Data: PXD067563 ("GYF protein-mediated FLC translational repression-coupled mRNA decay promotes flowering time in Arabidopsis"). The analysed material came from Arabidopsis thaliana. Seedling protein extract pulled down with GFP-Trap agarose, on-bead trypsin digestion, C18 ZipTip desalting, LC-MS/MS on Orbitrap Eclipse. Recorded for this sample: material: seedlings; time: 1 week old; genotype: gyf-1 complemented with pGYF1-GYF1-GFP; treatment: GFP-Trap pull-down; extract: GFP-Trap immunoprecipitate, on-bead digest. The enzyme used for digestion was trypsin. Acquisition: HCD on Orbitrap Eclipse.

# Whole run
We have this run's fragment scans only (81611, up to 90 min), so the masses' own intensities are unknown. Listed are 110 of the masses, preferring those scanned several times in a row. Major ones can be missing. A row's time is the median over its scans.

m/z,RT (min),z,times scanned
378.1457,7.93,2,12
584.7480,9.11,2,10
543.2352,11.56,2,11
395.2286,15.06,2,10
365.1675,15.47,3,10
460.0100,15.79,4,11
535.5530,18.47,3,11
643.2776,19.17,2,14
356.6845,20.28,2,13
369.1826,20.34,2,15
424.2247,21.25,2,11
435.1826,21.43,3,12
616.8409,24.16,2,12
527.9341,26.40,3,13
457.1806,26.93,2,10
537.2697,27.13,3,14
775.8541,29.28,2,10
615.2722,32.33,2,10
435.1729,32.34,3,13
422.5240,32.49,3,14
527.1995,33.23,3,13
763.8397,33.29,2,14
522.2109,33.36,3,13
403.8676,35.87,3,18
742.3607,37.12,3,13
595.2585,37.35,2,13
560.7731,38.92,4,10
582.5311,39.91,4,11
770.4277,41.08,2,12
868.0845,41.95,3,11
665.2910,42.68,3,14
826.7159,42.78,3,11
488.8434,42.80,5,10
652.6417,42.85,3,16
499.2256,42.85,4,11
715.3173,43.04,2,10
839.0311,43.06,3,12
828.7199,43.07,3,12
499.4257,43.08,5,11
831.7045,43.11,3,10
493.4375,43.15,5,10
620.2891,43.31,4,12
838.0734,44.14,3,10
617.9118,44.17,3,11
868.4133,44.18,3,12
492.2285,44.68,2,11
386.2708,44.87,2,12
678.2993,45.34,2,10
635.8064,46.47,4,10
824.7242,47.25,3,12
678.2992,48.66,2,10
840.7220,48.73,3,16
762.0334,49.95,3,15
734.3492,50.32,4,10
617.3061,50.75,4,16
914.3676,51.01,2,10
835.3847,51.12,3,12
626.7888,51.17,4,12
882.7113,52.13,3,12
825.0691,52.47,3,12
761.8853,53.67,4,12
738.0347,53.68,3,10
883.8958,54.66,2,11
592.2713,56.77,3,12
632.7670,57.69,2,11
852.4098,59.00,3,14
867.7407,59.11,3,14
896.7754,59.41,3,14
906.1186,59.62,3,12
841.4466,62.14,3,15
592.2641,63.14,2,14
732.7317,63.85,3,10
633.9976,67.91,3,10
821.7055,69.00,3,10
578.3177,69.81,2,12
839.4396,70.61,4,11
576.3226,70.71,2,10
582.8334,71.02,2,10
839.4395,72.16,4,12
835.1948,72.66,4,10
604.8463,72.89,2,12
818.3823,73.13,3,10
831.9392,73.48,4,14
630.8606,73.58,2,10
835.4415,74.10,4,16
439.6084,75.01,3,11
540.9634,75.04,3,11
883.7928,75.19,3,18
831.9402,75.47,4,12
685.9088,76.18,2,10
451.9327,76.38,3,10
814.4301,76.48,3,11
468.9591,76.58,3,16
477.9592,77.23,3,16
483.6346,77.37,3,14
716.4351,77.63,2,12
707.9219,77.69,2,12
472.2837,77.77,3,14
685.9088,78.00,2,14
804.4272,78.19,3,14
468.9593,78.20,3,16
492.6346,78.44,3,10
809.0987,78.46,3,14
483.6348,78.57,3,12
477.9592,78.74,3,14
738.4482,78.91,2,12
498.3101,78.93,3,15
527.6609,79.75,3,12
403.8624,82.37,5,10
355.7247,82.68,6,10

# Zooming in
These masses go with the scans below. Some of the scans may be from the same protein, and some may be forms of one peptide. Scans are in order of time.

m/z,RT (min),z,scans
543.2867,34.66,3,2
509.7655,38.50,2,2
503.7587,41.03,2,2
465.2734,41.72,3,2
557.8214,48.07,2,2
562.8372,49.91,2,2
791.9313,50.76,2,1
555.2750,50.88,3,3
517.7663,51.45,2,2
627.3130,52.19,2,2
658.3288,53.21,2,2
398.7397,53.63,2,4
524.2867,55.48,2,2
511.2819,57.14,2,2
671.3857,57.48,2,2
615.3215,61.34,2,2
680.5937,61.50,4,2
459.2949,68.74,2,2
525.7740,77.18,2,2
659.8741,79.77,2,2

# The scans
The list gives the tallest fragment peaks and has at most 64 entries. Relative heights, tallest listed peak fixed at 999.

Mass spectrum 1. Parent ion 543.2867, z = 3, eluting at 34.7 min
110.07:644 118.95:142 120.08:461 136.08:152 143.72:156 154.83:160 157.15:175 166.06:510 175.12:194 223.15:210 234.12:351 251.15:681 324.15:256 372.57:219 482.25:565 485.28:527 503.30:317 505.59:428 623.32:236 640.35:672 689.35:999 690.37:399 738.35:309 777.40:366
Labelled peaks: 175.12 -> y1 +R | 503.30 -> y4 +TNL | 640.35 -> y5 +H | 777.40 -> y6 +H | 482.25 -> y7++ +W | 689.35 -> y11++ | 505.59 -> y12+++ +H | 251.15 -> b2 +IH | 485.28 -> y4-H2O | 623.32 -> y5-NH3 | 223.15 -> a2 | 324.15 -> int(WH) | 110.07 -> Imm-H
Match: IHSVLDWHHTNLR
Conf.: 99%
Other contenders: -
From: Glutathione S-transferase T2 (GSTT2, Q8L727) (or a close relative)

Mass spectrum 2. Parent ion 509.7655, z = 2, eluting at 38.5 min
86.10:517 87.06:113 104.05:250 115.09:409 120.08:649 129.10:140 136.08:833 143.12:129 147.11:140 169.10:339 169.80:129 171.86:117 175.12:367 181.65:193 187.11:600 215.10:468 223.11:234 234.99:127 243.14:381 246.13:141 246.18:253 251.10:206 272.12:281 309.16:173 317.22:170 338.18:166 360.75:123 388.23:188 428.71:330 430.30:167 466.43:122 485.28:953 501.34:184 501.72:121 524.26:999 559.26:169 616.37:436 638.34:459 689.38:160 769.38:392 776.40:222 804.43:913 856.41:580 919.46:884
Labelled peaks: 147.11 -> y1 +K | 246.18 -> y2 +V | 317.22 -> y3 +A | 430.30 -> y4 +L | 501.34 -> y5 +A | 616.37 -> y6 +D | 804.43 -> y8 +GM | 919.46 -> y9 +D | 215.10 -> b2 +VD | 272.12 -> b3 +G | 129.10 -> y1-H2O | 187.11 -> a2 | 86.10 -> Imm-L/I | 104.05 -> Imm-M
Match: VDGMDALAVK
Conf.: 99%
Other contenders: -
From: Pyruvate dehydrogenase E1 component subunit alpha-2, mitochondrial (IAR4, Q8H1Y0)

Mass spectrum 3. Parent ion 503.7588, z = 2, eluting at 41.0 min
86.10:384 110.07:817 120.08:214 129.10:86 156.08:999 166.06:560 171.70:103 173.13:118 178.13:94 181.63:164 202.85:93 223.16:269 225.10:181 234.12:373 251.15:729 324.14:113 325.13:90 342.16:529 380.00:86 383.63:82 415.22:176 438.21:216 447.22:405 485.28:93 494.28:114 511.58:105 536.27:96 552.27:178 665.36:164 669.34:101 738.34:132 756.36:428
Labelled peaks: 156.08 -> y1 +H | 342.16 -> y2 +W | 669.34 -> y5 +VLD | 756.36 -> y6 +S | 447.22 -> y7++ +H | 251.15 -> b2 +IH | 665.36 -> b6 | 324.14 -> y2-H2O | 438.21 -> y7-H2O++ | 223.16 -> a2 | 225.10 -> int(HS) | 415.22 -> int(SVLD) | 86.10 -> Imm-L/I | 110.07 -> Imm-H
Match: IHSVLDWH
Conf.: 99%
Other contenders: -
From: Glutathione S-transferase T2 (GSTT2, Q8L727) (or a close relative)

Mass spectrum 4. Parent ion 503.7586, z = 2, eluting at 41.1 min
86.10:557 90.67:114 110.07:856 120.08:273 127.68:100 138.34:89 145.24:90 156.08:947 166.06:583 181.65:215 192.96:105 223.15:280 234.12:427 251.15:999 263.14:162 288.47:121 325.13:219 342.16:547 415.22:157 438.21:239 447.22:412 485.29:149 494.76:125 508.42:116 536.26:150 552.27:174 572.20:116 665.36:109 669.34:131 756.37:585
The same precursor as scan 3 and at about the same time. The peaks in common include scan 3's b2, b6, y1, y2, y6 and y7++.
Labelled peaks: 156.08 -> y1 +H | 342.16 -> y2 +W | 756.37 -> y6 | 447.22 -> y7++ +H | 251.15 -> b2 +IH | 665.36 -> b6 | 438.21 -> y7-H2O++ | 223.15 -> a2 | 415.22 -> int(SVLD) | 86.10 -> Imm-L/I | 110.07 -> Imm-H
Match: IHSVLDWH
Conf.: 99%
Other contenders: -
From: Glutathione S-transferase T2 (GSTT2, Q8L727) (or a close relative)

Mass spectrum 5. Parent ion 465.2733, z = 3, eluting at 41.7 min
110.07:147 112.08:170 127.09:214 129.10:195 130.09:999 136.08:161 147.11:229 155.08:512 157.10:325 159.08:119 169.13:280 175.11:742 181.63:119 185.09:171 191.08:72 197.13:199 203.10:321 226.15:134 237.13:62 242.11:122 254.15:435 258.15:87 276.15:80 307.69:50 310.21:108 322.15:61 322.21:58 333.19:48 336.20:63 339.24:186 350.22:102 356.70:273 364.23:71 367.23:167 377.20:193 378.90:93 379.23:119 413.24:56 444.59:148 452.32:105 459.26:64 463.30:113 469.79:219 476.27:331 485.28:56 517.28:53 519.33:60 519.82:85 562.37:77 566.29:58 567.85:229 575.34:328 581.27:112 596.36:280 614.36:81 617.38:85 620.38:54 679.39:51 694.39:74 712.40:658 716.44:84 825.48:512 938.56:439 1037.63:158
Labelled peaks: 147.11 -> y1 +K | 276.15 -> y2 +E | 377.20 -> y3 +T | 476.27 -> y4 +V | 575.34 -> y5 +V | 712.40 -> y6 +H | 356.70 -> y6++ | 825.48 -> y7 +I | 413.24 -> y7++ | 938.56 -> y8 +L | 469.79 -> y8++ | 1037.63 -> y9 +V | 519.33 -> y9++ | 567.85 -> y10++ +P | 378.90 -> y10+++ | 596.36 -> y11++ +G | 203.10 -> b2 +TT | 129.10 -> y1-H2O | 130.09 -> y1-NH3 | 258.15 -> y2-H2O | 694.39 -> y6-H2O | 185.09 -> b2-H2O | 242.11 -> b3-H2O | 175.11 -> a2 | 127.09 -> int(GP-CO) | 155.08 -> int(GP) | 159.08 -> int(TG) | 169.13 -> int(PV-CO) | 197.13 -> int(PV) | 237.13 -> int(HV) | 254.15 -> int(GPV) | 310.21 -> int(PVL) | 336.20 -> int(HVV) | 350.22 -> int(IHV) | 364.23 -> int(LIH) | 367.23 -> int(GPVL) | 463.30 -> int(VLIH) | 110.07 -> Imm-H | 379.23 -> y10+++ 13C
Match: TTGPVLIHVVTEK
Conf.: 99%
Other contenders: -
From: 1-deoxy-D-xylulose-5-phosphate synthase, chloroplastic (DXS, Q38854)

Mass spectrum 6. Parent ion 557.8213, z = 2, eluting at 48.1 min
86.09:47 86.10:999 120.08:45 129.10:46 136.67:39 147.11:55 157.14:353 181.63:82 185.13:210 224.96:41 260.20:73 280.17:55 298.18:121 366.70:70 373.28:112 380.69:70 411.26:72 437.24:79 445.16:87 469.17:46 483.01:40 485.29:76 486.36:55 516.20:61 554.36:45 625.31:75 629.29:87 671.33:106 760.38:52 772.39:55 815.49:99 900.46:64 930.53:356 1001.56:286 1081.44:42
Labelled peaks: 147.11 -> y1 +K | 260.20 -> y2 +I | 373.28 -> y3 +L | 486.36 -> y4 +I | 815.49 -> y7 +DDV | 930.53 -> y8 +D | 1001.56 -> y9 +A | 185.13 -> b2 +IA | 629.29 -> b6 | 129.10 -> y1-H2O | 157.14 -> a2 | 445.16 -> int(DDDV) | 86.10 -> Imm-L/I
Match: IADDDVILIK
Conf.: 99%
Other contenders: -
From: T-complex protein 1 subunit alpha (CCT1, P28769)

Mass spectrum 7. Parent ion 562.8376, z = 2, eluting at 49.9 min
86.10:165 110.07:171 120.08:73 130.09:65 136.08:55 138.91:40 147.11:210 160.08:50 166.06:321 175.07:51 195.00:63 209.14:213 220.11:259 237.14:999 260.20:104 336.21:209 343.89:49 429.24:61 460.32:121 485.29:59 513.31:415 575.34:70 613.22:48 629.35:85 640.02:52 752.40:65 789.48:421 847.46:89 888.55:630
Labelled peaks: 147.11 -> y1 +K | 260.20 -> y2 +L | 460.32 -> y4 +SL | 575.34 -> y5 +D | 789.48 -> y7 +TL | 888.55 -> y8 +V | 513.31 -> y9++ +H | 237.14 -> b2 +VH | 336.21 -> b3 +V | 752.40 -> b7 | 130.09 -> y1-NH3 | 209.14 -> a2 | 429.24 -> int(VTLD) | 86.10 -> Imm-L/I | 110.07 -> Imm-H
Match: VHVTLDSLLK
Conf.: 99%
Other contenders: -
From: 4-alpha-glucanotransferase DPE2 (DPE2, Q8RXD9)

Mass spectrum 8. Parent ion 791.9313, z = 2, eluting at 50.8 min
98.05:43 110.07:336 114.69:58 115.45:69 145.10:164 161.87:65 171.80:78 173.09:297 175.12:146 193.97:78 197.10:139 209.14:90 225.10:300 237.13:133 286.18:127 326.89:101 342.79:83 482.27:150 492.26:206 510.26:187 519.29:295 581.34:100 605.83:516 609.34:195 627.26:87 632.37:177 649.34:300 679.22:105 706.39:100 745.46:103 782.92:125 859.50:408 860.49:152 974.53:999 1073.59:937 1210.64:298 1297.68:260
Labelled peaks: 175.12 -> y1 +R | 519.29 -> y5 | 632.37 -> y6 +I | 745.46 -> y7 +L | 859.50 -> y8 +N | 974.53 -> y9 +D | 1073.59 -> y10 +V | 1210.64 -> y11 +H | 605.83 -> y11++ | 1297.68 -> y12 +S | 649.34 -> y12++ | 173.09 -> b2 +TA | 286.18 -> b3 +L | 510.26 -> b5 +SH | 609.34 -> b6 +V | 492.26 -> b5-H2O | 145.10 -> a2 | 482.27 -> a5 | 581.34 -> a6 | 782.92 -> prec-H2O++ | 197.10 -> int(SH-CO) | 209.14 -> int(HV-CO) | 225.10 -> int(SH) | 237.13 -> int(HV) | 110.07 -> Imm-H
Match: TALSHVDNLISGVTR
Conf.: 99%
Other contenders: -
From: Large ribosomal subunit protein uL6z/uL6y (RPL9B, P49209)

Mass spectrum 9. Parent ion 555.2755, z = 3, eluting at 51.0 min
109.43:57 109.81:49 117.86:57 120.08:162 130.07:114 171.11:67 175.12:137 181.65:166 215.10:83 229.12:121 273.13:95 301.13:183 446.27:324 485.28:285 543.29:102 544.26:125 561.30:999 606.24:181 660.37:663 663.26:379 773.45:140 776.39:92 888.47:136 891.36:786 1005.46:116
Labelled peaks: 175.12 -> y1 +R | 446.27 -> y4 +GTI | 561.30 -> y5 +N(+0.98) | 660.37 -> y6 +V | 773.45 -> y7 +L | 888.47 -> y8 +D | 301.13 -> b2 +HY | 606.24 -> b5 +SSM | 663.26 -> b6 +G | 891.36 -> b8 +LD | 543.29 -> y5-H2O | 544.26 -> y5-NH3 | 273.13 -> a2 | 171.11 -> int(GL) | 215.10 -> int(VN(+0.98)) | 229.12 -> int(LD)
Match: HYSSMGLDLVN(+0.98)GTIR
Conf.: 99%
Other contenders: -
From: T-complex protein 1 subunit alpha (CCT1, P28769)

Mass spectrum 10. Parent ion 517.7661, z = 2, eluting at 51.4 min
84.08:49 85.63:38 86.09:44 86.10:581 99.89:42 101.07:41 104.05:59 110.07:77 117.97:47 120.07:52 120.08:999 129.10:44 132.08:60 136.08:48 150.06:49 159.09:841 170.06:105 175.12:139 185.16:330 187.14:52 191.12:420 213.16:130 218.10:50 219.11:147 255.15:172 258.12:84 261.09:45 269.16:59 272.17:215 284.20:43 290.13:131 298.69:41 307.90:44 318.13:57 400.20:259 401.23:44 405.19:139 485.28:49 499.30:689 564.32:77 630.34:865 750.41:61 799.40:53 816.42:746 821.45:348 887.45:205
Labelled peaks: 175.12 -> y1 +R | 272.17 -> y2 +P | 499.30 -> y4 +VQ | 630.34 -> y5 +M | 816.42 -> y6 +W | 887.45 -> y7 +A | 219.11 -> b2 +FA | 405.19 -> b3 +W | 255.15 -> y2-NH3 | 799.40 -> y6-NH3 | 400.20 -> y6-NH3++ | 191.12 -> a2 | 258.12 -> int(AW) | 290.13 -> int(WM-CO) | 318.13 -> int(WM) | 101.07 -> Imm-Q | 104.05 -> Imm-M | 120.08 -> Imm-F | 159.09 -> Imm-W
Match: FAWMVQPR
Conf.: 99%
Other contenders: -
From: Mitochondrial pyruvate carrier 1 (MPC1, Q949R9)

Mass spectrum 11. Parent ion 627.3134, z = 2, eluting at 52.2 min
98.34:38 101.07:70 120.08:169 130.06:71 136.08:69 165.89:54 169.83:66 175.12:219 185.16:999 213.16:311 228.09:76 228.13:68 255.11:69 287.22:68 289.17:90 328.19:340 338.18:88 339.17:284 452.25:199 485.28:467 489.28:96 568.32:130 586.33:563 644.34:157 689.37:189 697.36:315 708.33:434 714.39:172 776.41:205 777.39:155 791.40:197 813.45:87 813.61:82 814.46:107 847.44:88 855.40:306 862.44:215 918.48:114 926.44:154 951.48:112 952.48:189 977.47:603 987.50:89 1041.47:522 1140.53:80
Labelled peaks: 175.12 -> y1 +R | 708.33 -> y6 | 855.40 -> y7 +F | 926.44 -> y8 +A | 1041.47 -> y9 +D | 1140.53 -> y10 +V | 213.16 -> b2 +LV | 328.19 -> b3 +D | 644.34 -> y6-CH4SO | 791.40 -> y7-CH4SO | 862.44 -> y8-CH4SO | 977.47 -> y9-CH4SO | 185.16 -> a2 | 120.08 -> Imm-F
Match: LVDAFSELM(+15.99)GR
Conf.: 99%
Other contenders: -
From: Pyruvate dehydrogenase E1 component subunit alpha-2, mitochondrial (IAR4, Q8H1Y0)

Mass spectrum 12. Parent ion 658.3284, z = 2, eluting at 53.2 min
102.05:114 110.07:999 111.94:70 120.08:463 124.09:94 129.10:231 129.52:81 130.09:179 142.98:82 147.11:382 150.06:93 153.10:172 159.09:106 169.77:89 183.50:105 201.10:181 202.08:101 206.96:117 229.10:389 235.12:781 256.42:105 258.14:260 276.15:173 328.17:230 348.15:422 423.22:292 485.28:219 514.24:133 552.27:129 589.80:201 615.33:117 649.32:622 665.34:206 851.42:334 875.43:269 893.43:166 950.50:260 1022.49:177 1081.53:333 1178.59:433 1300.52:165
Labelled peaks: 147.11 -> y1 +K | 276.15 -> y2 +E | 423.22 -> y3 +F | 552.27 -> y4 +E | 665.34 -> y5 +I | 851.42 -> y6 +W | 950.50 -> y7 +V | 1081.53 -> y8 +M | 1178.59 -> y9 +P | 589.80 -> y9++ | 235.12 -> b2 +HP | 893.43 -> b7 | 129.10 -> y1-H2O | 130.09 -> y1-NH3 | 258.14 -> y2-H2O | 348.15 -> b3-H2O | 875.43 -> b7-H2O | 1022.49 -> b8-H2O | 649.32 -> prec-H2O++ | 201.10 -> int(PM-CO) | 229.10 -> int(PM) | 328.17 -> int(PMV) | 102.05 -> Imm-E | 110.07 -> Imm-H | 120.08 -> Imm-F | 159.09 -> Imm-W
Match: HPMVWIEFEK
Conf.: 99%
Other contenders: -
From: Flavin mononucleotide hydrolase 1, chloroplatic (FHY1, Q84VZ1)

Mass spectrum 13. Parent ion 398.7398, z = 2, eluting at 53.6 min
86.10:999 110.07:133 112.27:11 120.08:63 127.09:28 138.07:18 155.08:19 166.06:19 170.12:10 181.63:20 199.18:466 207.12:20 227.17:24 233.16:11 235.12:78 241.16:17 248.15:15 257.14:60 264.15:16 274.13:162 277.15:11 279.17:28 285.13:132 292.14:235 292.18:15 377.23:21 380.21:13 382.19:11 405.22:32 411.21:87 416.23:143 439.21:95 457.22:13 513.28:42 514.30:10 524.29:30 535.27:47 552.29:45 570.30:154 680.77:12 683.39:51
Labelled peaks: 279.17 -> y2 +FL | 416.23 -> y3 +H | 513.28 -> y4 +P | 570.30 -> y5 +G | 683.39 -> y6 +I | 227.17 -> b2 +LI | 199.18 -> a2 | 127.09 -> int(GP-CO) | 155.08 -> int(GP) | 207.12 -> int(PH-CO) | 235.12 -> int(PH) | 257.14 -> int(HF-CO) | 285.13 -> int(HF) | 292.14 -> int(GPH) | 382.19 -> int(PHF) | 405.22 -> int(IGPH) | 439.21 -> int(GPHF) | 86.10 -> Imm-L/I | 110.07 -> Imm-H | 120.08 -> Imm-F
Match: LIGPHFL
Conf.: 99%
Other contenders: -
From: hypothetical protein (At4g34290, A0A178UX40)

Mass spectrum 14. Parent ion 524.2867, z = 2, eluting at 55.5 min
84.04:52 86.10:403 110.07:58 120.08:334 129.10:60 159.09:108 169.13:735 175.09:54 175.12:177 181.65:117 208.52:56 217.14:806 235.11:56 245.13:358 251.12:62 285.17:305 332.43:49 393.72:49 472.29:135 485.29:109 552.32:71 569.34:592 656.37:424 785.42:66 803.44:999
Labelled peaks: 175.12 -> y1 +R | 472.29 -> y4 +PSL | 569.34 -> y5 +P | 285.17 -> y5++ | 656.37 -> y6 +S | 803.44 -> y7 +F | 245.13 -> b2 +LM | 552.32 -> y5-NH3 | 217.14 -> a2 | 235.11 -> int(FS) | 86.10 -> Imm-L/I | 120.08 -> Imm-F
Match: LMFSPPSLR
Conf.: 99%
Other contenders: -
From: Protein TRANSPARENT TESTA GLABRA 1 (TTG1, Q9XGN1)

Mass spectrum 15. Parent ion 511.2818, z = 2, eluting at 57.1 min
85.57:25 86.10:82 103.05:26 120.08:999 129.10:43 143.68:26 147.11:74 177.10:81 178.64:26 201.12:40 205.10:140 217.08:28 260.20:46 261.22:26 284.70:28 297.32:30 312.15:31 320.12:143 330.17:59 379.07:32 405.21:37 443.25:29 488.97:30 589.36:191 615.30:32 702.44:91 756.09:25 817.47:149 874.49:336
Labelled peaks: 147.11 -> y1 +K | 260.20 -> y2 +I | 589.36 -> y5 +SEL | 702.44 -> y6 +I | 817.47 -> y7 +D | 874.49 -> y8 +G | 205.10 -> b2 +FG | 320.12 -> b3 +D | 129.10 -> y1-H2O | 177.10 -> a2 | 201.12 -> int(IS) | 217.08 -> int(SE) | 312.15 -> int(ISE-H2O) | 330.17 -> int(ISE) | 86.10 -> Imm-L/I | 120.08 -> Imm-F
Match: FGDISELIK
Conf.: 99%
Other contenders: -
From: Eukaryotic translation initiation factor 2A (At1g73180, Q9CAT3)

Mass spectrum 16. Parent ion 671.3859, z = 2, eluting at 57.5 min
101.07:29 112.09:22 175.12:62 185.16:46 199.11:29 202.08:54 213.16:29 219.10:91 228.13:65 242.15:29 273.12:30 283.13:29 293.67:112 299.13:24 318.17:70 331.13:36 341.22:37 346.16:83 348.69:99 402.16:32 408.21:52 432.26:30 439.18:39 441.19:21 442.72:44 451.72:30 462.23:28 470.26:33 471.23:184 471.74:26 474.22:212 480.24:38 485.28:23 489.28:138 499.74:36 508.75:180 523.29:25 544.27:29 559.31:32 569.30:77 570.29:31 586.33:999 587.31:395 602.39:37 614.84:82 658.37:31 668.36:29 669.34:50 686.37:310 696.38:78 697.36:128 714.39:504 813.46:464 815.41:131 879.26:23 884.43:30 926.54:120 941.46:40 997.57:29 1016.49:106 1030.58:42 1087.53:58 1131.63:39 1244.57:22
Labelled peaks: no ion series assigned
Match: unknown

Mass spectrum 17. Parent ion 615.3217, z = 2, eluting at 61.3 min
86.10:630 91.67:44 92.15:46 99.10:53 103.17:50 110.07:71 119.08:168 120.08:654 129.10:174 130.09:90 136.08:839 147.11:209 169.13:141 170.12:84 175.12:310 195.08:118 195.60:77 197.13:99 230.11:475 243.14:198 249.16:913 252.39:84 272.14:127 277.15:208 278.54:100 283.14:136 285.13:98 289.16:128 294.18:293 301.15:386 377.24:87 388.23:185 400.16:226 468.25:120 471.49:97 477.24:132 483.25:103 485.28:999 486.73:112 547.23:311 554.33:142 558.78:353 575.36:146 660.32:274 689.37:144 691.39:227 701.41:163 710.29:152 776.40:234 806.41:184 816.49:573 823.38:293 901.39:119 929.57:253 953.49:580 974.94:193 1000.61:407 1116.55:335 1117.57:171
Labelled peaks: 147.11 -> y1 +K | 294.18 -> y2 +F | 554.33 -> y4 +FI | 691.39 -> y5 +H | 806.41 -> y6 +D | 953.49 -> y7 +F | 477.24 -> y7++ | 1116.55 -> y8 +Y | 558.78 -> y8++ | 277.15 -> b2 +IY | 823.38 -> b6 | 129.10 -> y1-H2O | 130.09 -> y1-NH3 | 249.16 -> a2 | 285.13 -> int(HF) | 400.16 -> int(FDH) | 547.23 -> int(FDHF) | 86.10 -> Imm-L/I | 110.07 -> Imm-H | 120.08 -> Imm-F | 136.08 -> Imm-Y
Match: IYFDHFIFK
Conf.: 99%
Other contenders: -
From: Acyl-acyl carrier protein thioesterase ATL3, chloroplastic (ALT3, Q8W583)
Further peaks fit a co-eluting peptide: TQALGAISSLIR (2+, m/z 615.36): 175.12 -> y1 | 230.11 -> b2 | 301.15 -> b3 | 816.49 -> y8 | 929.57 -> y9 | 1000.61 -> y10

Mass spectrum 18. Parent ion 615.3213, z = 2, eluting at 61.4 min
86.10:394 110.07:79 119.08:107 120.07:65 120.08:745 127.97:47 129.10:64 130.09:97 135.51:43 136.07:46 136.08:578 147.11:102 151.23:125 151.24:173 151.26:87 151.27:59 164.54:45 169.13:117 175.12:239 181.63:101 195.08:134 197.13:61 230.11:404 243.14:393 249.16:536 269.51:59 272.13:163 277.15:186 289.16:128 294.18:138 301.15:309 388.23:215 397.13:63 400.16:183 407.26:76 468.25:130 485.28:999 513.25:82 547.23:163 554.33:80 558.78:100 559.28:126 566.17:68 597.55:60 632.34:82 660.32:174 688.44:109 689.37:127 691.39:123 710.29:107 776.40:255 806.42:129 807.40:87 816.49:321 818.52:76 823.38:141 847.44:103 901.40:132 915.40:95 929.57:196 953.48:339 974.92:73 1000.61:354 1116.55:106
Same precursor as scan 17 and at about the same time. Shared peaks include scan 17's y1, y2, y4, y5, y6, y7, y8 and y8++.
Labelled peaks: 147.11 -> y1 +K | 294.18 -> y2 +F | 407.26 -> y3 +I | 554.33 -> y4 +F | 691.39 -> y5 +H | 806.42 -> y6 +D | 953.48 -> y7 +F | 1116.55 -> y8 +Y | 558.78 -> y8++ | 277.15 -> b2 +IY | 823.38 -> b6 | 129.10 -> y1-H2O | 130.09 -> y1-NH3 | 249.16 -> a2 | 400.16 -> int(FDH) | 513.25 -> int(DHFI) | 547.23 -> int(FDHF) | 86.10 -> Imm-L/I | 110.07 -> Imm-H | 120.08 -> Imm-F | 136.08 -> Imm-Y | 559.28 -> y8++ 13C
Match: IYFDHFIFK
Conf.: 99%
Other contenders: -
From: Acyl-acyl carrier protein thioesterase ATL3, chloroplastic (ALT3, Q8W583)
Further peaks fit a co-eluting peptide: TQALGAISSLIR (2+, m/z 615.36): 175.12 -> y1 | 230.11 -> b2 | 301.15 -> b3 | 816.49 -> y8 | 929.57 -> y9 | 1000.61 -> y10

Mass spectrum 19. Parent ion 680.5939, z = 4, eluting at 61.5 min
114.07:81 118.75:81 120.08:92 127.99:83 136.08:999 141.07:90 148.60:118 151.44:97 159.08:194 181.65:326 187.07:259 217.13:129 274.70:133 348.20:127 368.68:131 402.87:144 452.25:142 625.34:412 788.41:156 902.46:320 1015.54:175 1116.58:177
Labelled peaks: 625.34 -> y5 | 788.41 -> y6 +Y | 902.46 -> y7 +N | 1015.54 -> y8 +I | 1116.58 -> y9 +T | 187.07 -> b2 +GE | 159.08 -> a2 | 348.20 -> int(PIH) | 136.08 -> Imm-Y
Match: GEYYSNRPPTPLLDTINYPIHMK
Conf.: 90%
Other contenders: -
From: 1-deoxy-D-xylulose-5-phosphate synthase, chloroplastic (DXS, Q38854)

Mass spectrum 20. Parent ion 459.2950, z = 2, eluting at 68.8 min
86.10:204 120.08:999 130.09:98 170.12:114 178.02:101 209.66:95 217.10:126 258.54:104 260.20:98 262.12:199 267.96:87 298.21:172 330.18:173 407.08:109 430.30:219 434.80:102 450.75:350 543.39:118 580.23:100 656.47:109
Labelled peaks: 260.20 -> y2 +IK | 430.30 -> y4 +AV | 543.39 -> y5 +L | 656.47 -> y6 +L | 262.12 -> b2 +FN | 130.09 -> y1-NH3 | 298.21 -> int(LLA) | 86.10 -> Imm-L/I | 120.08 -> Imm-F
Match: FNLLAVIK
Conf.: 99%
Other contenders: -
From: Ubiquitin carboxyl-terminal hydrolase 2 (UCH2, O04482)

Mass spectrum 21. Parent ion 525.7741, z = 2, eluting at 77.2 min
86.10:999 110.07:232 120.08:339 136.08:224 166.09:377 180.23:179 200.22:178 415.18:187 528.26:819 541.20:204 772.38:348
Labelled peaks: 166.09 -> y1 +F | 415.18 -> b3 +HNY | 528.26 -> b4 +I | 772.38 -> b6 +PF | 86.10 -> Imm-L/I | 110.07 -> Imm-H | 120.08 -> Imm-F | 136.08 -> Imm-Y
Match: HNYIPFLF
Conf.: 98%
Other contenders: -
From: Ubiquitin carboxyl-terminal hydrolase 2 (UCH2, O04482)

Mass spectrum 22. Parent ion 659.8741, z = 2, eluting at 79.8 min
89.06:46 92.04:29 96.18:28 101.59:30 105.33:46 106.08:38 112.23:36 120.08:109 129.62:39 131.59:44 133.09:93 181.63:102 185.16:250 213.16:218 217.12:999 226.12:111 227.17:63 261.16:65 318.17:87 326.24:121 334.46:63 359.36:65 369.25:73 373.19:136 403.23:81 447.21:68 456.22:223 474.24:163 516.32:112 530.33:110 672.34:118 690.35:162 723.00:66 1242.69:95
Labelled peaks: 217.12 -> y2 +PT | 318.17 -> y3 +T | 690.35 -> y7 | 213.16 -> b2 +VI | 326.24 -> b3 +L | 530.33 -> b5 +FG | 672.34 -> y7-H2O | 185.16 -> a2 | 226.12 -> int(PGA) | 227.17 -> int(IL) | 261.16 -> int(LF) | 373.19 -> int(PGAF) | 474.24 -> int(PGAFT) | 120.08 -> Imm-F
Match: VILFGVPGAFTPT
Conf.: 99%
Other contenders: -
From: Peroxiredoxin-2B (PRXIIB, Q9XEX2) (or a close relative)

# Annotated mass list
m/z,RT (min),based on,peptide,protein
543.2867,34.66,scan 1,IHSVLDWHHTNLR,GSTT2 (or a close relative)
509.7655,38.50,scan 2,VDGMDALAVK,IAR4
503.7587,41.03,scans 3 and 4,IHSVLDWH,GSTT2 (or a close relative)
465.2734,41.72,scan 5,TTGPVLIHVVTEK,DXS
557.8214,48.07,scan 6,IADDDVILIK,CCT1
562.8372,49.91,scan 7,VHVTLDSLLK,DPE2
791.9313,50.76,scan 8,TALSHVDNLISGVTR,RPL9B
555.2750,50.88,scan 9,HYSSMGLDLVN(+0.98)GTIR,CCT1
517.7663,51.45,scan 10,FAWMVQPR,MPC1
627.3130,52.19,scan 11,LVDAFSELM(+15.99)GR,IAR4
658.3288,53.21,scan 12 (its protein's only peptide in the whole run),HPMVWIEFEK,FHY1 (rests on one peptide)
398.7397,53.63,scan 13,LIGPHFL,hypothetical protein (A0A178UX40)
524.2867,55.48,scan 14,LMFSPPSLR,TTG1
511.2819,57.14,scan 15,FGDISELIK,Eukaryotic translation initiation factor 2A (Q9CAT3)
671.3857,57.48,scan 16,unassigned,-
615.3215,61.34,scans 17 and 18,IYFDHFIFK,ALT3
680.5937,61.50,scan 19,GEYYSNRPPTPLLDTINYPIHMK,DXS
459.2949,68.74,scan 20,FNLLAVIK,UCH2
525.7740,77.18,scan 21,HNYIPFLF,UCH2
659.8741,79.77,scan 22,VILFGVPGAFTPT,PRXIIB (or a close relative)

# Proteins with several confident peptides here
- Scans 1, 3 and 4: 2 peptides of Glutathione S-transferase T2 (GSTT2, Q8L727). These scans cover residues 96-108 of its 591 residues. Each could also come from a close relative.
- Scans 2 and 11: 2 peptides of Pyruvate dehydrogenase E1 component subunit alpha-2, mitochondrial (IAR4, Q8H1Y0). These scans cover residues 133-143 and 258-267 of its 393 residues.
- Scans 5 and 19: 2 peptides of 1-deoxy-D-xylulose-5-phosphate synthase, chloroplastic (DXS, Q38854). These scans cover residues 65-87 and 352-364 of its 717 residues.
- Scans 6 and 9: 2 peptides of T-complex protein 1 subunit alpha (CCT1, P28769). These scans cover residues 359-368 and 485-499 of its 545 residues.
- Scans 20 and 21: 2 peptides of Ubiquitin carboxyl-terminal hydrolase 2 (UCH2, O04482). These scans cover residues 215-222 and 295-302 of its 330 residues.